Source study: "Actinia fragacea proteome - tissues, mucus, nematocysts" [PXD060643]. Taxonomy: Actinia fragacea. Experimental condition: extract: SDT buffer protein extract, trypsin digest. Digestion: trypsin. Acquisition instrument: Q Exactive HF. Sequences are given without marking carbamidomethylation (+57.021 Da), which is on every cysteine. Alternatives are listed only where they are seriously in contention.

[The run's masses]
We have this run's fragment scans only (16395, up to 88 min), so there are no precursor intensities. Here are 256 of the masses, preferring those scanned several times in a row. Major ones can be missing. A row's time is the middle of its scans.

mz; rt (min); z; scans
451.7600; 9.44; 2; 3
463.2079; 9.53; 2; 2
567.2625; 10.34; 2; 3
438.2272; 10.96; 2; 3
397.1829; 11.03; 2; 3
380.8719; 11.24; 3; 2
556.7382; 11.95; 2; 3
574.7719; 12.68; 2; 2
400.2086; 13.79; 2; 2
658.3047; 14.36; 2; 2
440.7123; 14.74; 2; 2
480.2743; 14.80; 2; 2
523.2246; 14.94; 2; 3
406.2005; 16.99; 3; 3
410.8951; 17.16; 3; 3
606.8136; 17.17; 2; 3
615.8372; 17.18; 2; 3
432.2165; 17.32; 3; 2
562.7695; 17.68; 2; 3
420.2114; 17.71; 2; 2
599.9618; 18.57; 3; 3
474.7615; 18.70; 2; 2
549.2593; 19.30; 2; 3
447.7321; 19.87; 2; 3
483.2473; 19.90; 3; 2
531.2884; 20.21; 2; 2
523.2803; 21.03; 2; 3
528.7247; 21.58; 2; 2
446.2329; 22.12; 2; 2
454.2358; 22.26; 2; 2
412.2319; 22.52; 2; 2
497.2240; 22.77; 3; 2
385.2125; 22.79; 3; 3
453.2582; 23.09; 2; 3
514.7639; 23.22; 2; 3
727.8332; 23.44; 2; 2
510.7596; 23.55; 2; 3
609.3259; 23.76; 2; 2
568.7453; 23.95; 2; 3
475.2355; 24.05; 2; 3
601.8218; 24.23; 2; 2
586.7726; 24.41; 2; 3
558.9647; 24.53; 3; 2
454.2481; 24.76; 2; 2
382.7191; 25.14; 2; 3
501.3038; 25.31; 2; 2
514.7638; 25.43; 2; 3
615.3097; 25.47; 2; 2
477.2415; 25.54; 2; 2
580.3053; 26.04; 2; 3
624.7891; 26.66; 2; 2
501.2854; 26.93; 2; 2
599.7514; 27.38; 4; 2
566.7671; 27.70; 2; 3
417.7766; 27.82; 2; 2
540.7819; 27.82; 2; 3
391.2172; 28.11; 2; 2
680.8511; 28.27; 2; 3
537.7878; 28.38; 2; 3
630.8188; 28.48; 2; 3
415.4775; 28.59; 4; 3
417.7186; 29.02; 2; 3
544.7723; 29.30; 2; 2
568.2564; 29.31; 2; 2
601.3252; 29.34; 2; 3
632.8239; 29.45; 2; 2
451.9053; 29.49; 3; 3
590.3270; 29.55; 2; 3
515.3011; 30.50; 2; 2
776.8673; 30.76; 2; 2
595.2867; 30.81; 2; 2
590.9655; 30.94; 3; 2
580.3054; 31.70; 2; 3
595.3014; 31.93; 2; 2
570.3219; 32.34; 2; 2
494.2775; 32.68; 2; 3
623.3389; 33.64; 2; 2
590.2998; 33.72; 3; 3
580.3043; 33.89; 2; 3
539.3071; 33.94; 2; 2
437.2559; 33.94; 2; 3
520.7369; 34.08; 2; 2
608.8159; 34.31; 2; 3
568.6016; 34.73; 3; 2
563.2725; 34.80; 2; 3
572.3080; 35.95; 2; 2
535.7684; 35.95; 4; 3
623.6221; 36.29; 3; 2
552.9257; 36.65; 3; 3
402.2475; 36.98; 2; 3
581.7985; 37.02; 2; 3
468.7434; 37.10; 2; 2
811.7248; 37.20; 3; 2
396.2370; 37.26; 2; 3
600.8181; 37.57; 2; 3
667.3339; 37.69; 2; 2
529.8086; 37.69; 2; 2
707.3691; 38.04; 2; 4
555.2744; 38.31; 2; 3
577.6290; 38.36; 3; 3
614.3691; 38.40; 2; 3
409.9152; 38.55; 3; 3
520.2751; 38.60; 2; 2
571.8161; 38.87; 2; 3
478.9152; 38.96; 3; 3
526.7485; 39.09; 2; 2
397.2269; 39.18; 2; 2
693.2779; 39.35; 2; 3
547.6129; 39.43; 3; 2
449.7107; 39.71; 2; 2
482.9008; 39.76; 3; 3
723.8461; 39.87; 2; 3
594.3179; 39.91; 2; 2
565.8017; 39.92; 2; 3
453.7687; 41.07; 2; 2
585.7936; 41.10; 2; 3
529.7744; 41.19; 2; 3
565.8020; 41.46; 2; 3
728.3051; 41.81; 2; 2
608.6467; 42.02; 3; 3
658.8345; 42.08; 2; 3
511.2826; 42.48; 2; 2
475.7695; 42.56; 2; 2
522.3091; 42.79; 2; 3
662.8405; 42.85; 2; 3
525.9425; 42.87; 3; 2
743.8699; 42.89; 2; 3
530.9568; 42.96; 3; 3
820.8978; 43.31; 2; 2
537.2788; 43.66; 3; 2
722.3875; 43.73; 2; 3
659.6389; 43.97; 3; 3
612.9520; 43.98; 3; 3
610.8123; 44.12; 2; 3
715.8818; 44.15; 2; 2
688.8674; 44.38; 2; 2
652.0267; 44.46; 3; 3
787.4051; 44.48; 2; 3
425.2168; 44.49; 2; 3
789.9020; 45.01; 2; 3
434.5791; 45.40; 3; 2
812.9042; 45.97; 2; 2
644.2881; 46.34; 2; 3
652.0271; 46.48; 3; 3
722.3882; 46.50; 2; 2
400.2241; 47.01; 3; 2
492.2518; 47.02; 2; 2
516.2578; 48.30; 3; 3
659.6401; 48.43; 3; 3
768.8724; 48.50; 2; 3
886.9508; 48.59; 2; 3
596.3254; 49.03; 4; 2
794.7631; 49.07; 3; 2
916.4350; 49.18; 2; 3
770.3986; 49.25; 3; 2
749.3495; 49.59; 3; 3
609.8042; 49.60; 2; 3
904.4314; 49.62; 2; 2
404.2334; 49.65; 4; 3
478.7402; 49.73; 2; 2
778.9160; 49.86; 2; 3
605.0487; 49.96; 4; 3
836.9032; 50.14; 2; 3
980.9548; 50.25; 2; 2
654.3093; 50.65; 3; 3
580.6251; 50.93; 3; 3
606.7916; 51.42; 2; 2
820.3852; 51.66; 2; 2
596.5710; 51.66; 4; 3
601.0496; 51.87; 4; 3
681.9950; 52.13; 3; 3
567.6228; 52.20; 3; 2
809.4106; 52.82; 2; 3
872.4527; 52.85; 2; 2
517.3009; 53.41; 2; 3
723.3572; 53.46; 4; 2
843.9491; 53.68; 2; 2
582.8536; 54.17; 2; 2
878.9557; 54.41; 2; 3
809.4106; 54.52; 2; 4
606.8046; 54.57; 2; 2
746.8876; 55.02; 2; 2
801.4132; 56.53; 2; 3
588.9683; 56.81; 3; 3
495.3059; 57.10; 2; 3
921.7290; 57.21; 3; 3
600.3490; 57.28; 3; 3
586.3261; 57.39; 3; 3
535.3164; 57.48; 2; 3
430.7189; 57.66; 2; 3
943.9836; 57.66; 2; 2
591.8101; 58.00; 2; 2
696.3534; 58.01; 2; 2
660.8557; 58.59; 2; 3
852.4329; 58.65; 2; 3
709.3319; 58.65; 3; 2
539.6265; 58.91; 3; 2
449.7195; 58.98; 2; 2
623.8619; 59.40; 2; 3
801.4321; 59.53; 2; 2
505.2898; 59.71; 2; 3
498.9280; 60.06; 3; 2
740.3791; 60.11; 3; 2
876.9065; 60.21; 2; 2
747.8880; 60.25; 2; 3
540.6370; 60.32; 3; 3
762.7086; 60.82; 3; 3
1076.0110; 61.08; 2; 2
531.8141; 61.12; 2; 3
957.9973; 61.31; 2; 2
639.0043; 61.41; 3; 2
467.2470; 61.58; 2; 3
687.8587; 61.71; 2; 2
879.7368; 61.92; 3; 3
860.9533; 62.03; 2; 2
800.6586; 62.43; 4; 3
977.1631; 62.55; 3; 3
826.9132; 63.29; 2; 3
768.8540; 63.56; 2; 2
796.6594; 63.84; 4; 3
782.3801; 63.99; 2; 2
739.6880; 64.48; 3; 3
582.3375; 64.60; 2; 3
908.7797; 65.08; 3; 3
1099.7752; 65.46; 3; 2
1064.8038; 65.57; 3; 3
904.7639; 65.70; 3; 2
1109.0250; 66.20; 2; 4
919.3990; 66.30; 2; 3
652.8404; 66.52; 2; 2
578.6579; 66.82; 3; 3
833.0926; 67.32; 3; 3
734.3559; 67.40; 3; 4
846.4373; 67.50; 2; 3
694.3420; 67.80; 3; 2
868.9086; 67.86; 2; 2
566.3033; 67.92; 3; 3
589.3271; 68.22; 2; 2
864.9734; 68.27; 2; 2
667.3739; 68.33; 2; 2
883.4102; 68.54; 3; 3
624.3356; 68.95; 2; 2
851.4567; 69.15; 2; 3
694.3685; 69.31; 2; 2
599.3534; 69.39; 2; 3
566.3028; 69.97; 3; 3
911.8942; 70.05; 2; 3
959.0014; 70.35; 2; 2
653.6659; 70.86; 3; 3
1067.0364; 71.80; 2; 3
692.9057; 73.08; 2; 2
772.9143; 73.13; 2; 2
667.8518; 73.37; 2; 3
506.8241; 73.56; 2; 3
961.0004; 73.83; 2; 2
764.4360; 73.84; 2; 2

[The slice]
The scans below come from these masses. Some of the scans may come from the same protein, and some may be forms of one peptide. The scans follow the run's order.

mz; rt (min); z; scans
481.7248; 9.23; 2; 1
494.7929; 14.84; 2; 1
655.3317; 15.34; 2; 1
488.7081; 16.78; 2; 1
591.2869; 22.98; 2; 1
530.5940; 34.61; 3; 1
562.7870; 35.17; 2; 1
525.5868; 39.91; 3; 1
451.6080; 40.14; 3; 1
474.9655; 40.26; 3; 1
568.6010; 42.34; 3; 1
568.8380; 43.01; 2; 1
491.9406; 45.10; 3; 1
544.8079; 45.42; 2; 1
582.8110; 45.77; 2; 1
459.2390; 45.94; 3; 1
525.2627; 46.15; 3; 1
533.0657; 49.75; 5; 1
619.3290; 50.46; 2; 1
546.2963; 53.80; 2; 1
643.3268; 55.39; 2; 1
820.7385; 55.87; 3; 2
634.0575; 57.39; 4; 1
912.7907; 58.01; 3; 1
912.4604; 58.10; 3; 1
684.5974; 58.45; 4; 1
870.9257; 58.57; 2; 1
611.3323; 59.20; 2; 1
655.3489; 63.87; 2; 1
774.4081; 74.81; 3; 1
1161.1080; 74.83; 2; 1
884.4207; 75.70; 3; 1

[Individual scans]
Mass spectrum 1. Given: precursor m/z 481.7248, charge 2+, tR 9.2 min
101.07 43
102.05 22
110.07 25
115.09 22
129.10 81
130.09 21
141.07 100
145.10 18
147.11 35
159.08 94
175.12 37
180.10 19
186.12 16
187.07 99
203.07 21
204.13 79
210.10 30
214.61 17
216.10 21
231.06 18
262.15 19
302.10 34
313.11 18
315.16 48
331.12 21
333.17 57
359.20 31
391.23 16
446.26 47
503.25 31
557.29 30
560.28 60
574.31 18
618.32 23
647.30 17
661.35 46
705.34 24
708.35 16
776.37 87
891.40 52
Fragment annotation:
y1	147.11
y2	204.13
y3	333.17
y4	446.26
y5	574.31
y6	661.35
y7	776.37
y8	891.40
b2	187.07
b3	302.10
y1-H2O	129.10
y1-NH3	130.09
y2-H2O	186.12
y3-H2O	315.16
y5-NH3	557.29
a2	159.08
internal DS	203.07
internal SQ	216.10
internal DD	231.06
internal DSQ-H2O	313.11
internal DSQ	331.12
imm. Q	101.07
imm. E	102.05
First choice: ADDSQIEGK
Probability: 99%
Not ruled out: none

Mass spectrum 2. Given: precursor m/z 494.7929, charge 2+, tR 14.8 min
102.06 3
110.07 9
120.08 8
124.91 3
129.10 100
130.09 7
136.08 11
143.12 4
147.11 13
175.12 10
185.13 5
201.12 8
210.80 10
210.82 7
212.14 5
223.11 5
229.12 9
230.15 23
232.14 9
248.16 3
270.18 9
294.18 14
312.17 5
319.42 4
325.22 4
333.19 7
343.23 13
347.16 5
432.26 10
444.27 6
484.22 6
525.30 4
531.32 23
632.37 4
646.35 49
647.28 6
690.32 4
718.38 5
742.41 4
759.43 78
Fragment annotation:
y1	175.12
y3	333.19
y4	432.26
y5	531.32
y6	646.35
y7	759.43
y8^2	444.27
b2	230.15
b3	343.23
y7-NH3	742.41
b2-H2O	212.14
b3-H2O	325.22
internal ID-CO	201.12
internal ID	229.12
internal VVA	270.18
First choice: TKIDVVASR
Probability: 99%
Not ruled out: none

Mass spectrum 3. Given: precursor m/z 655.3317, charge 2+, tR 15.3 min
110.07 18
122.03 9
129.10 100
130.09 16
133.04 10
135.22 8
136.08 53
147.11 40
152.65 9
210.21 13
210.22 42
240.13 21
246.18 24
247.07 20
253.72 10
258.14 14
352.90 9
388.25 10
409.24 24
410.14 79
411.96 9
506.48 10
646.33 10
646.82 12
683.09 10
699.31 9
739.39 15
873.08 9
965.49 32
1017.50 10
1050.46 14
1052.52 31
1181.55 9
Fragment annotation:
y1	147.11
y3	388.25
y6	739.39
y8	965.49
y9	1052.52
y10	1181.55
b2	258.14
b9	1050.46
y1-H2O	129.10
y1-NH3	130.09
b2-H2O	240.13
precursor-H2O^2	646.33
precursor-NH3^2	646.82
imm. Y	136.08
First choice: KESPETSYQIK
Probability: 90%
Not ruled out: none

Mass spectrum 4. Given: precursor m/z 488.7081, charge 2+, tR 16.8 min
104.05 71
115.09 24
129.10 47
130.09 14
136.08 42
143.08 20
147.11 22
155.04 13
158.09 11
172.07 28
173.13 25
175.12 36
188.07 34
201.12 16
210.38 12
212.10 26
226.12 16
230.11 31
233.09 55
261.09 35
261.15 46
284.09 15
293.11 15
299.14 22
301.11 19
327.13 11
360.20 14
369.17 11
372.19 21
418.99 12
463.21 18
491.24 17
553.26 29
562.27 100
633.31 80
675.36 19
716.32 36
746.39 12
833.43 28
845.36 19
Fragment annotation:
y1	147.11
y2	261.15
y4	553.26
y5	716.32
y6	845.36
b2	261.09
y1-H2O	129.10
y1-NH3	130.09
y3-H2O	372.19
a2	233.09
imm. M	104.05
imm. Y	136.08
First choice: MEYYENK
Probability: 99%
Not ruled out: none

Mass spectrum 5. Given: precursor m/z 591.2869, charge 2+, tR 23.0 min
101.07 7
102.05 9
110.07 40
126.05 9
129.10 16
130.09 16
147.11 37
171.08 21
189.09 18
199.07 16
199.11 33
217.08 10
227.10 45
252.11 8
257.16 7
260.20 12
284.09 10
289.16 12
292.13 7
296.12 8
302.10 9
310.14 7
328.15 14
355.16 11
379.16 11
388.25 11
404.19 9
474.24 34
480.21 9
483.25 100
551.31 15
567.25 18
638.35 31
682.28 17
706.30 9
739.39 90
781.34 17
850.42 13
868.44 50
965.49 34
Against scan 3, this peptide measures about 128.09 Da lighter. Recurring here: scan 3's y1, y3, y6 and y8.
Fragment annotation:
y1	147.11
y2	260.20
y3	388.25
y4	551.31
y5	638.35
y6	739.39
y7	868.44
y8	965.49
y8^2	483.25
b2	217.08
y1-H2O	129.10
y1-NH3	130.09
y7-H2O	850.42
y8-H2O^2	474.24
b2-H2O	199.07
b3-H2O	296.12
a1	102.05
a2	189.09
internal PE-CO	199.11
internal PE	227.10
internal YQ	292.13
internal PET-H2O	310.14
internal PET	328.15
internal SYQ	379.16
internal TSYQ	480.21
internal PETSYQ	706.30
imm. Q	101.07
First choice: ESPETSYQIK
Probability: 99%
Not ruled out: none

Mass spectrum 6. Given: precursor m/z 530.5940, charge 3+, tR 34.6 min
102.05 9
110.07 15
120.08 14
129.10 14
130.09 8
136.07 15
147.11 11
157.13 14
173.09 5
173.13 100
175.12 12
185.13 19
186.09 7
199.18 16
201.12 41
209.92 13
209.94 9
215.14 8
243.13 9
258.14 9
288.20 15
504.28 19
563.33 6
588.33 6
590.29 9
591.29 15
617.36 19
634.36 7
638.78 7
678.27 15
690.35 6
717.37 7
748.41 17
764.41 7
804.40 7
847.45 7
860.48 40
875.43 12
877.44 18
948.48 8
Fragment annotation:
y1	147.11
y5	678.27
y10^2	638.78
b2	201.12
y1-H2O	129.10
y1-NH3	130.09
a2	173.13
imm. E	102.05
imm. H	110.07
First choice: ISILENEIHSM[+15.9949]CK
Probability: 90%
Not ruled out: none

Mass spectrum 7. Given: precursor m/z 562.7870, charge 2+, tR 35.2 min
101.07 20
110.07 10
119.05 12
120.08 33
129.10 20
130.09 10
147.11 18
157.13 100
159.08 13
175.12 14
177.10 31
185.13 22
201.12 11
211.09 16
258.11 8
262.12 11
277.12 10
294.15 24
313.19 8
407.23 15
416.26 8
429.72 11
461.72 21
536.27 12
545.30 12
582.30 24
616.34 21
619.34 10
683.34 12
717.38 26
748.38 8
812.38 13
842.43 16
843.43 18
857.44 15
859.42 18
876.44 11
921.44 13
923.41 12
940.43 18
Fragment annotation:
y1	147.11
y2	294.15
y3	407.23
y4	536.27
y5	683.34
y6	812.38
b2	185.13
b3	313.19
y1-H2O	129.10
y1-NH3	130.09
y2-NH3	277.12
y5-CH4SO	619.34
y6-CH4SO	748.38
y7-CH4SO	876.44
y7-NH3	923.41
y7-H2O^2	461.72
a2	157.13
internal QE	258.11
imm. Q	101.07
imm. F	120.08
First choice: AIQEFEIM[+15.9949]K
Probability: 99%
Not ruled out: none

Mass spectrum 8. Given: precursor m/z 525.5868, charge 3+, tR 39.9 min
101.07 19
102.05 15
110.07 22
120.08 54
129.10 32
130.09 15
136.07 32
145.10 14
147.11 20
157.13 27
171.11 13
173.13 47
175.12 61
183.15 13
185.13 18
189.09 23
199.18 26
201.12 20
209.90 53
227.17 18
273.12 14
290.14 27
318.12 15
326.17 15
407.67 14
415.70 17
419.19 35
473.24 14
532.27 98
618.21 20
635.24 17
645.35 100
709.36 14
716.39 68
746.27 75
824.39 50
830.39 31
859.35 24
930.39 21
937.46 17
Fragment annotation:
y1	175.12
y2	290.14
y3	419.19
y4	532.27
y5	645.35
y6	716.39
b5	618.21
b6	746.27
b7	859.35
b8	930.39
y2-NH3	273.12
internal IA-CO	157.13
internal IA	185.13
internal LL-CO	199.18
internal LL	227.17
imm. Q	101.07
imm. E	102.05
imm. H	110.07
imm. Y	136.07
First choice: YDHSDQIALLEDR
Probability: 99%
Not ruled out: none

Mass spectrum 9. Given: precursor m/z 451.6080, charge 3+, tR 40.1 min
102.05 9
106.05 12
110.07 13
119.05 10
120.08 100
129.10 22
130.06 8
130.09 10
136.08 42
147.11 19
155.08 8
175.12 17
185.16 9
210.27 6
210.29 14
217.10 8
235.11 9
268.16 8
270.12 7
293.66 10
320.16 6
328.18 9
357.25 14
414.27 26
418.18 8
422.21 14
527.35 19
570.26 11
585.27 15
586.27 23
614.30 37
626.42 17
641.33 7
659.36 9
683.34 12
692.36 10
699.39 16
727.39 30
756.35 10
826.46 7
Fragment annotation:
y1	147.11
y3	357.25
y4	414.27
y5	527.35
y6	626.42
b3	418.18
b5	614.30
b6	727.39
b7	826.46
y1-H2O	129.10
y1-NH3	130.09
a6	699.39
internal LGP	268.16
First choice: CTRPVIVLGPLK
Probability: 99%
Not ruled out: none

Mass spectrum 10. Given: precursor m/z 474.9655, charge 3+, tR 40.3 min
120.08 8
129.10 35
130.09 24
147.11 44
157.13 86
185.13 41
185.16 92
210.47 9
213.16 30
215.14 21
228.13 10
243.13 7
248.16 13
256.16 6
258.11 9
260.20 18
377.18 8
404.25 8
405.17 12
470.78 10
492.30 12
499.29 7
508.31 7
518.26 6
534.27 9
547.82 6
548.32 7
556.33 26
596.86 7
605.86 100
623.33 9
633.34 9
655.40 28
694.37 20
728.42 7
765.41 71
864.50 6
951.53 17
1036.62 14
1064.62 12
Fragment annotation:
y1	147.11
y2	260.20
y4	404.25
y7	728.42
y9^2	492.30
y10^2	556.33
y11^2	605.86
y12^2	655.40
b2	213.16
y1-H2O	129.10
y1-NH3	130.09
y10-NH3^2	547.82
y11-H2O^2	596.86
a2	185.16
internal VQ	228.13
y10-NH3^2 13C	548.32
First choice: LVVQVRPNLGSLK
Probability: 99%
Not ruled out: none

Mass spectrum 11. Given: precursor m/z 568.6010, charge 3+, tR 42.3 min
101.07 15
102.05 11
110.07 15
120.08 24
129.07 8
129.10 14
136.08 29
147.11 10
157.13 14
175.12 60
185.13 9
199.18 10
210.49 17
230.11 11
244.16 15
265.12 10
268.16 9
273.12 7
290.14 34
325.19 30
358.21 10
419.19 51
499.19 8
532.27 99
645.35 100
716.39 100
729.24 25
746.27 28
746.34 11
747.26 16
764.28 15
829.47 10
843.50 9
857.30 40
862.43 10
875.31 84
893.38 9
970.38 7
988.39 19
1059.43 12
Compared with scan 8, the neutral mass is about 129.04 Da heavier. Shared peaks include that scan's y1, y2, y3, y4, y5 and y6. Shifted by that mass: scan 8's b5 to 747.26 (b6 here), b6 to 875.31 (b7 here), b7 to 988.39 (b8 here), b8 to 1059.43 (b9 here).
Fragment annotation:
y1	175.12
y2	290.14
y3	419.19
y4	532.27
y5	645.35
y6	716.39
y7	829.47
b6	747.26
b7	875.31
b8	988.39
b9	1059.43
y2-NH3	273.12
b6-H2O	729.24
b7-H2O	857.30
b8-H2O	970.38
a1	102.05
a2	265.12
internal IA-CO	157.13
internal IA	185.13
imm. Q	101.07
imm. H	110.07
imm. Y	136.08
First choice: EYDHSDQIALLEDR
Probability: 99%
Not ruled out: none

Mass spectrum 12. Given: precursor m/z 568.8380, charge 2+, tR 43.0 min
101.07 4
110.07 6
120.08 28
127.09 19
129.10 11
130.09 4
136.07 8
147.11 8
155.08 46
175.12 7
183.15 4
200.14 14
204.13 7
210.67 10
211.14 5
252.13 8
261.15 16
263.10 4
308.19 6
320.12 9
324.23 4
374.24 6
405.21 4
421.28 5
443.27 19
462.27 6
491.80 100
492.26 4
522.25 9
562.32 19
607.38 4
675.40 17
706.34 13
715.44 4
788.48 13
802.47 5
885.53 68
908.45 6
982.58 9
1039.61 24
Fragment annotation:
y1	147.11
y2	204.13
y3	261.15
y4	374.24
y6	562.32
y7	675.40
y8	788.48
y9	885.53
y9^2	443.27
y10	982.58
y10^2	491.80
y11	1039.61
b2	155.08
b3	252.13
b5	462.27
y1-H2O	129.10
y1-NH3	130.09
a2	127.09
internal PL-CO	183.15
internal PL	211.14
internal PPL	308.19
internal PLI	324.23
internal PPLI	421.28
First choice: PGPPLISTIGGK
Probability: 99%
Not ruled out: none

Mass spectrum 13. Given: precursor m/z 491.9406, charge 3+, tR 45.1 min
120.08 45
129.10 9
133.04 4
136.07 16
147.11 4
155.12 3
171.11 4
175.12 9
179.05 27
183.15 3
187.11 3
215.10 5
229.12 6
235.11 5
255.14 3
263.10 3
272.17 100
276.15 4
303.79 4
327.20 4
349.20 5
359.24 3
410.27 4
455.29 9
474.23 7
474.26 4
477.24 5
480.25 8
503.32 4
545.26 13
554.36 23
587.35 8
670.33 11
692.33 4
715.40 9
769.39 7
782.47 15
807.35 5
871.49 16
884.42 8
Fragment annotation:
y1	175.12
y2	272.17
y4	474.23
y5	545.26
y6	692.33
b4	455.29
b5	554.36
b7	782.47
y2-NH3	255.14
internal ID	229.12
internal DF-CO	235.11
internal DF	263.10
internal NLV	327.20
imm. F	120.08
First choice: KNLVVIDFASDPR
Probability: 99%
Not ruled out: none

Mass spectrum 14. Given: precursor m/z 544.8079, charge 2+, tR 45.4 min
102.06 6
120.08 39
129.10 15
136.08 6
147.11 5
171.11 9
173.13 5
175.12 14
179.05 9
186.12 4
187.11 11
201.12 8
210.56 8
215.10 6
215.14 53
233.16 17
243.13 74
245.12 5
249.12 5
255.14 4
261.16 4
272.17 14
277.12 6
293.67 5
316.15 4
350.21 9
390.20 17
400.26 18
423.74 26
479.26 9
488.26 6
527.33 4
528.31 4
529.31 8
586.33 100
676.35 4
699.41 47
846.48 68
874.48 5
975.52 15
Fragment annotation:
y1	175.12
y2	272.17
y3	400.26
y4	529.31
y5	586.33
y5^2	293.67
y6	699.41
y6^2	350.21
y7	846.48
y7^2	423.74
y8	975.52
y8^2	488.26
b2	243.13
b3	390.20
y2-NH3	255.14
y8-H2O^2	479.26
a2	215.14
internal LG	171.11
internal FL-CO	233.16
internal EF-CO	249.12
internal FL	261.16
internal EF	277.12
imm. E	102.06
imm. F	120.08
First choice: LEFLGEKPR
Probability: 99%
Not ruled out: none

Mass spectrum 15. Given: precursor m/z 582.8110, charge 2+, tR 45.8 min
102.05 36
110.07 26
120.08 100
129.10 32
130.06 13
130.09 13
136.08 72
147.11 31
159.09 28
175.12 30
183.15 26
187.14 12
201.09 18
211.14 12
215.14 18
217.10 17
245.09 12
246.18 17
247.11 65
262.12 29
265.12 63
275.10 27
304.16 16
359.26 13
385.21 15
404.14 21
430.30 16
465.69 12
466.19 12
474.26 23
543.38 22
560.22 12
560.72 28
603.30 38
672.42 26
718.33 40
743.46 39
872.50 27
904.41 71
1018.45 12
Fragment annotation:
y1	147.11
y2	246.18
y3	359.26
y4	430.30
y5	543.38
y6	672.42
y7	743.46
y8	872.50
y1-H2O	129.10
y1-NH3	130.09
b2-H2O	275.10
b3-H2O	404.14
a1	102.05
a2	265.12
internal AELA	385.21
imm. Y	136.08
First choice: EYEAELALVK
Probability: 99%
Not ruled out: none

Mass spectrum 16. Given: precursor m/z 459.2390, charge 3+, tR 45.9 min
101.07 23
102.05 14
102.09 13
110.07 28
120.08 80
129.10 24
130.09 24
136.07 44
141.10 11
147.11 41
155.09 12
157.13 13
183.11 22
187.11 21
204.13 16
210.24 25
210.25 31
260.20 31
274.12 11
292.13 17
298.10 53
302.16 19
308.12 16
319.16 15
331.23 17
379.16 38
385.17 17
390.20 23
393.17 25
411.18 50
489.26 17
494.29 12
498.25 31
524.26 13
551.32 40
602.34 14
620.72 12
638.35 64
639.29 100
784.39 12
Fragment annotation:
y1	147.11
y2	260.20
y3	331.23
y4	494.29
y5	551.32
y6	638.35
b2	298.10
b3	411.18
b4	524.26
b5	639.29
y1-H2O	129.10
y1-NH3	130.09
b3-H2O	393.17
internal VS	187.11
internal CI	274.12
internal GYA	292.13
internal SGY	308.12
internal SGYA	379.16
imm. H	110.07
imm. Y	136.07
First choice: HCILDVSGYAIK
Probability: 99%
Not ruled out: none

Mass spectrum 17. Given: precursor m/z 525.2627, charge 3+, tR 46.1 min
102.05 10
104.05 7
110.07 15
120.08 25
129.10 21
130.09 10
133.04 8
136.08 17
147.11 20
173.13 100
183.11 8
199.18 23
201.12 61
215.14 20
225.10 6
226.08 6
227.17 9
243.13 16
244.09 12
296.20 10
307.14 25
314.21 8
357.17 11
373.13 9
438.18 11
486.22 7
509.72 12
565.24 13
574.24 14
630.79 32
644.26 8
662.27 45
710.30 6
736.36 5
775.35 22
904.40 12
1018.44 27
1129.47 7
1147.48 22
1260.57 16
Against scan 6, the neutral mass is about 15.99 Da lighter. Recurring here: that scan's b2 and y1. Moved by the same mass, divided by the ion's charge: that scan's y5 to 662.27, y10^2 to 630.79.
Fragment annotation:
y1	147.11
y2	307.14
y3	438.18
y5	662.27
y6	775.35
y7	904.40
y8	1018.44
y8^2	509.72
y9	1147.48
y9^2	574.24
y10	1260.57
y10^2	630.79
b2	201.12
b3	314.21
y1-H2O	129.10
y1-NH3	130.09
y5-H2O	644.26
y9-H2O	1129.47
y9-H2O^2	565.24
b2-H2O	183.11
b3-H2O	296.20
a2	173.13
internal IL-CO	199.18
internal LE-CO	215.14
internal HS	225.10
internal EN-H2O	226.08
internal IL	227.17
internal LE	243.13
internal EN	244.09
internal LEN	357.17
internal ENE	373.13
internal LENE	486.22
imm. E	102.05
imm. M	104.05
imm. H	110.07
imm. C(cam)	133.04
First choice: ISILENEIHSMCK
Probability: 99%
Not ruled out: none

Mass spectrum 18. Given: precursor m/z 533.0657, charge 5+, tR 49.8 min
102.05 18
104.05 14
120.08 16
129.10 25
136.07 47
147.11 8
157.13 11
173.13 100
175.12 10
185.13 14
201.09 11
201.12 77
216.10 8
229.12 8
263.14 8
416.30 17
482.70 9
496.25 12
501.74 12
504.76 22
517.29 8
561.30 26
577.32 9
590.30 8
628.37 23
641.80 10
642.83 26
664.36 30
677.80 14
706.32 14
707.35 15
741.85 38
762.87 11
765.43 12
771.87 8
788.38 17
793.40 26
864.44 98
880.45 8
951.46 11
Fragment annotation:
y1	147.11
y3	416.30
y5	628.37
y6	765.43
y7	880.45
y8^2	504.76
y9^2	561.30
y10^2	642.83
y11^2	707.35
y12^2	771.87
b2	216.10
b7	788.38
y1-H2O	129.10
y8-NH3^2	496.25
y12-H2O^2	762.87
b9-H2O^2	501.74
imm. E	102.05
imm. M	104.05
imm. F	120.08
imm. Y	136.07
First choice: SQKPFEAMTVEEYLQDHPDLRK
Probability: 99%
Not ruled out: none

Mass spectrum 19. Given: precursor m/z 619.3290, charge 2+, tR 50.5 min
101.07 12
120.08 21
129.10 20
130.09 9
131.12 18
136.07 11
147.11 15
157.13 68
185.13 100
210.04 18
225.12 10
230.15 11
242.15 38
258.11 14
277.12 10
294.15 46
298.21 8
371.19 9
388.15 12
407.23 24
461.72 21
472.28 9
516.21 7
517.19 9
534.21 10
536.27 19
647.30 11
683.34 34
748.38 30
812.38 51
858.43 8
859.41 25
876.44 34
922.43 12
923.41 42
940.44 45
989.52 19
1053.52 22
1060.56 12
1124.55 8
Against scan 7, this peptide measures about 113.08 Da heavier. The peaks in common include scan 7's y1, y2, y3, y4, y5 and y6. Moved by the same mass: that scan's b2 to 298.21 (b3 here).
Fragment annotation:
y1	147.11
y2	294.15
y3	407.23
y4	536.27
y5	683.34
y6	812.38
y7	940.44
y8	1053.52
y9	1124.55
b2	185.13
b3	298.21
y1-H2O	129.10
y1-NH3	130.09
y2-CH4SO	230.15
y2-NH3	277.12
y4-CH4SO	472.28
y6-CH4SO	748.38
y7-CH4SO	876.44
y7-H2O	922.43
y7-NH3	923.41
y7-H2O^2	461.72
y8-CH4SO	989.52
y9-CH4SO	1060.56
a2	157.13
internal IQ	242.15
internal QE	258.11
internal IQE	371.19
internal QEFE	534.21
imm. Q	101.07
imm. F	120.08
First choice: LAIQEFEIM[+15.9949]K
Probability: 99%
Not ruled out: none

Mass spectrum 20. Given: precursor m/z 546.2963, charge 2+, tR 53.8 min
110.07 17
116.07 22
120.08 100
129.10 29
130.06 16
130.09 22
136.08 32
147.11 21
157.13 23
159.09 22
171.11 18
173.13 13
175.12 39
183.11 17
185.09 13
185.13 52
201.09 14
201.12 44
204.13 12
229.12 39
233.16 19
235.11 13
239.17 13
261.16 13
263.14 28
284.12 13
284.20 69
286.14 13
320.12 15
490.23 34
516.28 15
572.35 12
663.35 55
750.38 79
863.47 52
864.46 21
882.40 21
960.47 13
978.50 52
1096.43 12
Fragment annotation:
y1	175.12
y4	516.28
y5	663.35
y6	750.38
y7	863.47
y8	978.50
b2	229.12
a2	201.12
internal SF	235.11
imm. F	120.08
First choice: LDLSFNNLR
Probability: 98%
Not ruled out: none

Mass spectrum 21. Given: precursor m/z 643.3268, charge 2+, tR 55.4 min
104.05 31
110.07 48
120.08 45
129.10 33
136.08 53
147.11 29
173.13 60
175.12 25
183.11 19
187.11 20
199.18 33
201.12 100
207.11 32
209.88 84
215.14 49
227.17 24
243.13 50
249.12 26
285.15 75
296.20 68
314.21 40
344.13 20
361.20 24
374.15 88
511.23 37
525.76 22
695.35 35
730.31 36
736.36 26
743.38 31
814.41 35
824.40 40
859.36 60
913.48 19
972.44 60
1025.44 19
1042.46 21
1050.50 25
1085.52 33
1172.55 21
Against scan 17, this peptide measures about 288.13 Da lighter. Shared peaks include that scan's b2 and b3. Shifted by that mass: that scan's y5 to 374.15 (y3 here), y8 to 730.31 (y6 here), y9 to 859.36 (y7 here), y10 to 972.44 (y8 here).
Fragment annotation:
y3	374.15
y6	730.31
y7	859.36
y8	972.44
y9	1085.52
y10	1172.55
b2	201.12
b3	314.21
b2-H2O	183.11
b3-H2O	296.20
a2	173.13
internal IL-CO	199.18
internal LE-CO	215.14
internal IL	227.17
internal LE	243.13
imm. M	104.05
imm. H	110.07
First choice: ISILENEIHSM
Probability: 99%
Not ruled out: none

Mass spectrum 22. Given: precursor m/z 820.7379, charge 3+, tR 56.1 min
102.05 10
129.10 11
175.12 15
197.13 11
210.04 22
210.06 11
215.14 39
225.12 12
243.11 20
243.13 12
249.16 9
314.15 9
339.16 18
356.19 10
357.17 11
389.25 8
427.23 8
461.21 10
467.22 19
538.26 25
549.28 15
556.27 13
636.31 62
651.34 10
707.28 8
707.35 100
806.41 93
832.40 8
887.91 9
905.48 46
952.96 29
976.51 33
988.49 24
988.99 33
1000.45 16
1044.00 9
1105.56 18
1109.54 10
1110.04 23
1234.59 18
Fragment annotation:
y1	175.12
y3	389.25
y4	549.28
y5	636.31
y6	707.35
y7	806.41
y8	905.48
y9	976.51
y10	1105.56
y11	1234.59
y15^2	832.40
y17^2	952.96
y18^2	988.49
y20^2	1109.54
b2	243.13
b3	357.17
b5	556.27
y16-NH3^2	887.91
y19-NH3^2	1044.00
b2-H2O	225.12
b3-H2O	339.16
b4-H2O	467.22
b5-H2O	538.26
b6-H2O	651.34
a1	102.05
a2	215.14
internal NQ	243.11
internal NQA	314.15
internal LNQ	356.19
internal LNQA	427.23
y18^2 13C	988.99
y20^2 13C	1110.04
First choice: ELNQALQDADKEEAVVASCTLR
Probability: 99%
Not ruled out: none

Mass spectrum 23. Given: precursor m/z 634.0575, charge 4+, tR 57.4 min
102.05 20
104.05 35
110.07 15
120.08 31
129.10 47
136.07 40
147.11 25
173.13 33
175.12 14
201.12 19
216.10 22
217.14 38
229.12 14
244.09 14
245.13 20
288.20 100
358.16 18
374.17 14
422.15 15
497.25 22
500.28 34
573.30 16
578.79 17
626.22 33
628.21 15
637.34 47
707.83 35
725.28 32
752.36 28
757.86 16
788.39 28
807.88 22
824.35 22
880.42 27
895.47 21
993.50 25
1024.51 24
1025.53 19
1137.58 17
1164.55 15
Compared with scan 18, this peptide measures about 128.09 Da lighter. Shared peaks include scan 18's b2 and b7. Moved by the same mass, divided by the ion's charge: scan 18's y3 to 288.20 (y2 here), y5 to 500.28 (y4 here), y6 to 637.34 (y5 here), y7 to 752.36 (y6 here), y9^2 to 497.25 (y8^2 here).
Fragment annotation:
y1	175.12
y2	288.20
y4	500.28
y5	637.34
y6	752.36
y7	880.42
y8	993.50
y8^2	497.25
y9^2	578.79
y11^2	707.83
y13^2	807.88
b2	216.10
b7	788.39
internal TV-CO	173.13
internal TV	201.12
internal VE	229.12
internal QD	244.09
internal VEE	358.16
internal PFE	374.17
internal EEY	422.15
imm. E	102.05
imm. M	104.05
imm. H	110.07
imm. F	120.08
imm. Y	136.07
First choice: SQKPFEAMTVEEYLQDHPDLR
Probability: 99%
Not ruled out: none

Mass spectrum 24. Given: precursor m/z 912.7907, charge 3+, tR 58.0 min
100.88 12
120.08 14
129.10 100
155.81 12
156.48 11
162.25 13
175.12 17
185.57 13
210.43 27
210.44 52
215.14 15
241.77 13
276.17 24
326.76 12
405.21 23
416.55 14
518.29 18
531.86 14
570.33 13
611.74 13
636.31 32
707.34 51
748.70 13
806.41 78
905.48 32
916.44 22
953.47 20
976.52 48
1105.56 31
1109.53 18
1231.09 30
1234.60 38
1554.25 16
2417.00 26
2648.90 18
Compared with scan 22, the neutral mass is about 276.16 Da heavier. Shared peaks include scan 22's y1, y5, y6, y7, y8, y9, y10 and y11.
Fragment annotation:
y1	175.12
y5	636.31
y6	707.34
y7	806.41
y8	905.48
y9	976.52
y10	1105.56
y11	1234.60
y17^2	953.47
y22^2	1231.09
b2	276.17
b3	405.21
b4	518.29
b16^2	916.44
internal TL	215.14
imm. F	120.08
First choice: FKELNQALQ[+0.9840]DADKEEAVVASCTLR
Probability: 55%
Not ruled out: FKELN[+0.9840]QALQDADKEEAVVASCTLR (25%); FKELNQ[+0.9840]ALQDADKEEAVVASCTLR (10%)
The peaks do not settle the modification site.

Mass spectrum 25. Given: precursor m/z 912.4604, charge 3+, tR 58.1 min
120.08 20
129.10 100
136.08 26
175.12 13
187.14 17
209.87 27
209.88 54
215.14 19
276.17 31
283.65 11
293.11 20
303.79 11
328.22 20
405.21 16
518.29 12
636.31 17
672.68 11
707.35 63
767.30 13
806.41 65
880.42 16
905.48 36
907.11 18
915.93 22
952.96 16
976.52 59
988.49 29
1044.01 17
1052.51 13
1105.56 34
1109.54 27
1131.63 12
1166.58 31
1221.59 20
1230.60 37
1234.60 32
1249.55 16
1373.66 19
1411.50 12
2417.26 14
Relative to scan 22, this peptide measures about 275.17 Da heavier. The peaks in common include that scan's y7, y8, y9, y10, y11, y17^2, y18^2 and y20^2. Shifted by that mass: scan 22's b2 to 518.29 (b4 here).
Fragment annotation:
y1	175.12
y5	636.31
y6	707.35
y7	806.41
y8	905.48
y9	976.52
y10	1105.56
y11	1234.60
y17^2	952.96
y18^2	988.49
y19^2	1052.51
y20^2	1109.54
y22^2	1230.60
b2	276.17
b3	405.21
b4	518.29
b12	1373.66
b15^2	880.42
b16^2	915.93
y19-NH3^2	1044.01
y22-H2O^2	1221.59
internal TL-CO	187.14
internal TL	215.14
imm. F	120.08
First choice: FKELNQALQDADKEEAVVASCTLR
Probability: 99%
Not ruled out: none

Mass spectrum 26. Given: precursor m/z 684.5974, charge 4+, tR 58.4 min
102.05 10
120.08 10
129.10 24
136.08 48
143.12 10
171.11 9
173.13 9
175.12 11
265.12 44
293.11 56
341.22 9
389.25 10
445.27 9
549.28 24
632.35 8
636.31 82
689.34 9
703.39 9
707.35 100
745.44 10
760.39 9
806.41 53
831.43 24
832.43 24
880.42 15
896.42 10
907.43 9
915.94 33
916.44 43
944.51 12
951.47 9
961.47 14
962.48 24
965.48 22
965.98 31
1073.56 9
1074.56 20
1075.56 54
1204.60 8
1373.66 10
The same neutral mass as scan 25, in a different charge state and at about the same time. Recurring here: that scan's b12, b15^2, b16^2, y1, y5, y6 and y7.
Fragment annotation:
y1	175.12
y3	389.25
y4	549.28
y5	636.31
y6	707.35
y7	806.41
y16^2	896.42
b6	760.39
b7	831.43
b8	944.51
b12	1373.66
b15^2	880.42
b16^2	915.94
b17^2	965.48
y6-H2O	689.34
b16-NH3^2	907.43
internal AV-CO	143.12
internal AV	171.11
internal AVVA	341.22
imm. E	102.05
imm. F	120.08
b7 13C	832.43
b16^2 13C	916.44
b17^2 13C	965.98
First choice: FKELNQALQDADKEEAVVASCTLR
Probability: 99%
Not ruled out: none

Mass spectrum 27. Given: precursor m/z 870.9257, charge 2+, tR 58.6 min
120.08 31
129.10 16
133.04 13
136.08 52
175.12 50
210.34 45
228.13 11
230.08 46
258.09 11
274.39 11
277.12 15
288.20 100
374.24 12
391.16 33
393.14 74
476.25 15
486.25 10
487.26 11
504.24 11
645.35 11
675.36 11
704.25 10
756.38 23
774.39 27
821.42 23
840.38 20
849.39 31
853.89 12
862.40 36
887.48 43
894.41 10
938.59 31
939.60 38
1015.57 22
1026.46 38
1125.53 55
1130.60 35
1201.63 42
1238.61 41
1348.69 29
Fragment annotation:
y1	175.12
y2	288.20
y5	645.35
y7	887.48
y8	1015.57
y9	1130.60
y10	1201.63
y11	1348.69
y12^2	756.38
b2	230.08
b3	393.14
precursor-NH3^2	862.40
internal DKVE[+14.0157]	486.25
imm. F	120.08
imm. Y	136.08
First choice: NDYFADKVE[+14.0157]ELDLR
Probability: 40%
Not ruled out: NDYFADK[+14.0157]VEELDLR (25%); NDYFADKVEELD[+14.0157]LR (5%); something else (30%)
The peaks do not settle the modification site.

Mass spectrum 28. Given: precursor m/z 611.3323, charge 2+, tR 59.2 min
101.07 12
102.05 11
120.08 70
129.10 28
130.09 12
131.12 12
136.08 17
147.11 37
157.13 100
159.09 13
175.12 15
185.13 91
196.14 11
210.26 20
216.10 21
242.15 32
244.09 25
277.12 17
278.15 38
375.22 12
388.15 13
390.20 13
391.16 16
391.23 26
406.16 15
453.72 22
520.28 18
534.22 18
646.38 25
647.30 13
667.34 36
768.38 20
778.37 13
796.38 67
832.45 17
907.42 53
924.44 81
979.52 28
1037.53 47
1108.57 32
Compared with scan 19, the neutral mass is about 15.99 Da lighter. Recurring here: scan 19's b2 and y1. Shifted by that mass: scan 19's y2 to 278.15, y3 to 391.23, y4 to 520.28, y5 to 667.34, y6 to 796.38.
Fragment annotation:
y1	147.11
y2	278.15
y3	391.23
y4	520.28
y5	667.34
y6	796.38
y7	924.44
y8	1037.53
y9	1108.57
b2	185.13
y1-H2O	129.10
y1-NH3	130.09
y6-H2O	778.37
y7-NH3	907.42
y7-H2O^2	453.72
a2	157.13
internal IQ	242.15
internal EF	277.12
internal EFE-H2O	388.15
internal FEI	390.20
internal EFE	406.16
internal QEFE	534.22
imm. Q	101.07
imm. E	102.05
imm. F	120.08
First choice: LAIQEFEIMK
Probability: 99%
Not ruled out: none

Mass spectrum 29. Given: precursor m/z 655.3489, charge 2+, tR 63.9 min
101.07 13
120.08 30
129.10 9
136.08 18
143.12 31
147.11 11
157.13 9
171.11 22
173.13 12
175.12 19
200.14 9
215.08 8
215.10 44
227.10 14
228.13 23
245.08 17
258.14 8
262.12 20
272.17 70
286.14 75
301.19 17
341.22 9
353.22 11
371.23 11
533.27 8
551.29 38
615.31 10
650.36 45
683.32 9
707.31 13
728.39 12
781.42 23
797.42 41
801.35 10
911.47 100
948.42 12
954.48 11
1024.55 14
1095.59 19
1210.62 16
Fragment annotation:
y1	175.12
y4	551.29
y5	650.36
y6	797.42
y7	911.47
y8	1024.55
y9	1095.59
y10	1210.62
b2	215.10
b3	286.14
a3	258.14
internal IN-CO	200.14
internal IN	228.13
internal NF	262.12
imm. Q	101.07
imm. F	120.08
First choice: VDAINFVTQFR
Probability: 99%
Not ruled out: none

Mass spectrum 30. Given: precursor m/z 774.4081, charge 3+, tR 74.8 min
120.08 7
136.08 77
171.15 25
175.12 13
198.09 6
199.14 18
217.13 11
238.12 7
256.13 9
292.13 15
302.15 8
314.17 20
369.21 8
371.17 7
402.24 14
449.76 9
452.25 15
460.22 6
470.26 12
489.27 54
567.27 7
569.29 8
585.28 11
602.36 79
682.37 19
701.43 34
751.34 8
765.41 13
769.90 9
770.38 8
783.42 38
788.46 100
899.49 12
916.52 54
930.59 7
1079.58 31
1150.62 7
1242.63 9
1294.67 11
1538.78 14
Fragment annotation:
y1	175.12
y3	402.24
y4	489.27
y5	602.36
y6	701.43
y7	788.46
y8	916.52
y9	1079.58
y10	1150.62
y12	1294.67
y14	1538.78
y14^2	769.90
b8	783.42
b13	1242.63
y8-NH3	899.49
y8-H2O^2	449.76
b8-H2O	765.41
internal PGT-H2O	238.12
internal PGT	256.13
internal YQ	292.13
internal PFG	302.15
internal PGTL	369.21
internal PFGSA	460.22
imm. F	120.08
imm. Y	136.08
First choice: IVDPGTLSPFGSAYQSVLSNIR
Probability: 99%
Not ruled out: none

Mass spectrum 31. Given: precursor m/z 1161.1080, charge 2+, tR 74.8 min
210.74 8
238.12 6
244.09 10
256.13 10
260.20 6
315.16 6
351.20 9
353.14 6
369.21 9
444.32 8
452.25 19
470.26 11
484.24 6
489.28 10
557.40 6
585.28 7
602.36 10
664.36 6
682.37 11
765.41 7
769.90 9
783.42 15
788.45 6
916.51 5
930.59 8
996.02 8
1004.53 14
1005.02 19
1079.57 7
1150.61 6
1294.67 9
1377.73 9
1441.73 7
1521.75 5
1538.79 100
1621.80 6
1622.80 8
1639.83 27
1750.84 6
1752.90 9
Same neutral mass as scan 30, at another charge and at about the same time. Recurring here: scan 30's y5, y7, y8, y9, y10, y12, y14 and y14^2.
Fragment annotation:
y4	489.28
y5	602.36
y7	788.45
y8	916.51
y9	1079.57
y10	1150.61
y12	1294.67
y13	1441.73
y14	1538.79
y14^2	769.90
b8	783.42
y14-NH3	1521.75
b8-H2O	765.41
internal PGT-H2O	238.12
internal PGT	256.13
internal QSV	315.16
internal PGTL	369.21
First choice: IVDPGTLSPFGSAYQSVLSNIR
Probability: 90%
Not ruled out: none
Probable second peptide in the scan: GADVDLEDEGECTPLYIAILK (2+), giving b3 244.09, y2 260.20, y4 444.32, y5 557.40, y8 930.59, y12 1377.73, y14 1621.80, y15 1750.84

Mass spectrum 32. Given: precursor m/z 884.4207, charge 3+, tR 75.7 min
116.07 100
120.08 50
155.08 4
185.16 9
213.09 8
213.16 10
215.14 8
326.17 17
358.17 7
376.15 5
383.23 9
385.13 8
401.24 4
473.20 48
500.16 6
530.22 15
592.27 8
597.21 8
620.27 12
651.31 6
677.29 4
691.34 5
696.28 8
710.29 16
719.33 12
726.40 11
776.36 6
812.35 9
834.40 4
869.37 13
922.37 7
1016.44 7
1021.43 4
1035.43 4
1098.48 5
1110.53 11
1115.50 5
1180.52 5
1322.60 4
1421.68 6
Fragment annotation:
y1	116.07
y2	215.14
y7	834.40
b2	213.16
b4	401.24
b7	726.40
b11	1110.53
b13	1322.60
b14	1421.68
y6-H2O	719.33
b4-H2O	383.23
a2	185.16
internal GP	155.08
internal DP	213.09
internal PID	326.17
internal PPY	358.17
internal PYD	376.15
internal DPDG	385.13
internal PPYD	473.20
internal PDGDPD	597.21
internal PPYDF	620.27
imm. F	120.08
First choice: LVSTPIDPDGDPDVGPNAGPPYDFVP
Probability: 90%
Not ruled out: none

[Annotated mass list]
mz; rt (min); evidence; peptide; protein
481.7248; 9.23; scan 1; ADDSQIEGK; Tropomyosin-1-like (A0A6P8J928)
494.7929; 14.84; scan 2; TKIDVVASR; Fasciclin-2-like isoform X1 (A0A6P8ILU3)
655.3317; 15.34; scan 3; KESPETSYQIK; Death-associated protein kinase 3-like (A0A6P8H5A6)
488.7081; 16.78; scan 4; MEYYENK; Universal stress protein A-like protein (A0A6P8IRU8)
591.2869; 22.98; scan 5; ESPETSYQIK; Death-associated protein kinase 3-like (A0A6P8H5A6)
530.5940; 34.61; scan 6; ISILENEIHSM[+15.9949]CK; Tropomyosin-1-like (A0A6P8J928)
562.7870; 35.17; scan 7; AIQEFEIM[+15.9949]K; Death-associated protein kinase 3-like (A0A6P8H5A6)
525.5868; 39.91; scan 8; YDHSDQIALLEDR; Tropomyosin-1-like (A0A6P8J928)
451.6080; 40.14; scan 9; CTRPVIVLGPLK; Disks large homolog 1-like isoform X1 (A0A6P8HAY6)
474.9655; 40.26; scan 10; LVVQVRPNLGSLK; Fasciclin-2-like isoform X1 (A0A6P8ILU3)
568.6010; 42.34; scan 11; EYDHSDQIALLEDR; Tropomyosin-1-like (A0A6P8J928)
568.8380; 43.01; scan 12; PGPPLISTIGGK; Fasciclin-2-like isoform X1 (A0A6P8ILU3)
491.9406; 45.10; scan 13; KNLVVIDFASDPR; Fasciclin-2-like isoform X1 (A0A6P8ILU3)
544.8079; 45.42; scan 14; LEFLGEKPR; Death-associated protein kinase 3-like (A0A6P8H5A6)
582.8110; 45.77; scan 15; EYEAELALVK; ATP synthase subunit d, mitochondrial (A0A6P8ILQ7)
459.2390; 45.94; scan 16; HCILDVSGYAIK; Disks large homolog 1-like isoform X1 (A0A6P8HAY6)
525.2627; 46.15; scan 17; ISILENEIHSMCK; Tropomyosin-1-like (A0A6P8J928)
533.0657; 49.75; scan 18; SQKPFEAMTVEEYLQDHPDLRK; ATP synthase subunit d, mitochondrial (A0A6P8ILQ7)
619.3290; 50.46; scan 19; LAIQEFEIM[+15.9949]K; Death-associated protein kinase 3-like (A0A6P8H5A6)
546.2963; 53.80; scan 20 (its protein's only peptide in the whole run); LDLSFNNLR; Leucine-rich melanocyte differentiation-associated protein-like (A0A6P8HE46) (rests on one peptide)
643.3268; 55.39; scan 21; ISILENEIHSM; Tropomyosin-1-like (A0A6P8J928)
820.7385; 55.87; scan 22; ELNQALQDADKEEAVVASCTLR; Death-associated protein kinase 3-like (A0A6P8H5A6)
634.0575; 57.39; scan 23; SQKPFEAMTVEEYLQDHPDLR; ATP synthase subunit d, mitochondrial (A0A6P8ILQ7)
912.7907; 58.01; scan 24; FKELNQALQ[+0.9840]DADKEEAVVASCTLR (site uncertain); Death-associated protein kinase 3-like (A0A6P8H5A6)
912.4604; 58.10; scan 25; FKELNQALQDADKEEAVVASCTLR; Death-associated protein kinase 3-like (A0A6P8H5A6)
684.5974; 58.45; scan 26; FKELNQALQDADKEEAVVASCTLR; Death-associated protein kinase 3-like (A0A6P8H5A6)
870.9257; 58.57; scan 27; NDYFADKVE[+14.0157]ELDLR (only a guess); Tropomyosin-1-like (A0A6P8J928), if the peptide is right
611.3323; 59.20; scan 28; LAIQEFEIMK; Death-associated protein kinase 3-like (A0A6P8H5A6)
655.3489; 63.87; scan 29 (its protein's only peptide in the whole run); VDAINFVTQFR; Anoctamin (A0A6P8IJN5) (rests on one peptide)
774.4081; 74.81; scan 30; IVDPGTLSPFGSAYQSVLSNIR; Uncharacterized protein LOC116294985 (A0A6P8I0Y9)
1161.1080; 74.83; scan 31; IVDPGTLSPFGSAYQSVLSNIR; Uncharacterized protein LOC116294985 (A0A6P8I0Y9)
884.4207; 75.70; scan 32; LVSTPIDPDGDPDVGPNAGPPYDFVP; Uncharacterized protein LOC116294985 (A0A6P8I0Y9)

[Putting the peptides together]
- Scans 1, 6, 8, 11, 17 and 21: 5 peptides of Tropomyosin-1-like (LOC116307355, A0A6P8J928, Actinia tenebrosa). These scans cover residues 92-105, 148-160 and 197-205 of its 244 residues. Scan 27 may belong here too.
- Scans 2, 10, 12 and 13: 4 peptides of Fasciclin-2-like isoform X1 (LOC116302270, A0A6P8ILU3, Actinia tenebrosa). These scans cover residues 61-69, 117-129, 158-170 and 593-604 of its 831 residues.
- Scans 3, 5, 7, 14, 19, 22, 24, 25, 26 and 28: 7 peptides of Death-associated protein kinase 3-like (LOC116288077, A0A6P8H5A6, Actinia tenebrosa). These scans cover residues 18-28, 65-74, 107-115 and 295-318 of its 333 residues.
- Scans 9 and 16: 2 peptides of Disks large homolog 1-like isoform X1 (LOC116289964, A0A6P8HAY6, Actinia tenebrosa). These scans cover residues 696-707 and 795-806 of its 894 residues.
- Scans 15, 18 and 23: 3 peptides of ATP synthase subunit d, mitochondrial (LOC116302693, A0A6P8ILQ7, Actinia tenebrosa). These scans cover residues 114-145 of its 157 residues.
- Scans 30, 31 and 32: 2 peptides of Uncharacterized protein LOC116294985 (LOC116294985, A0A6P8I0Y9, Actinia tenebrosa). These scans cover residues 196-217 and 1070-1095 of its 1095 residues.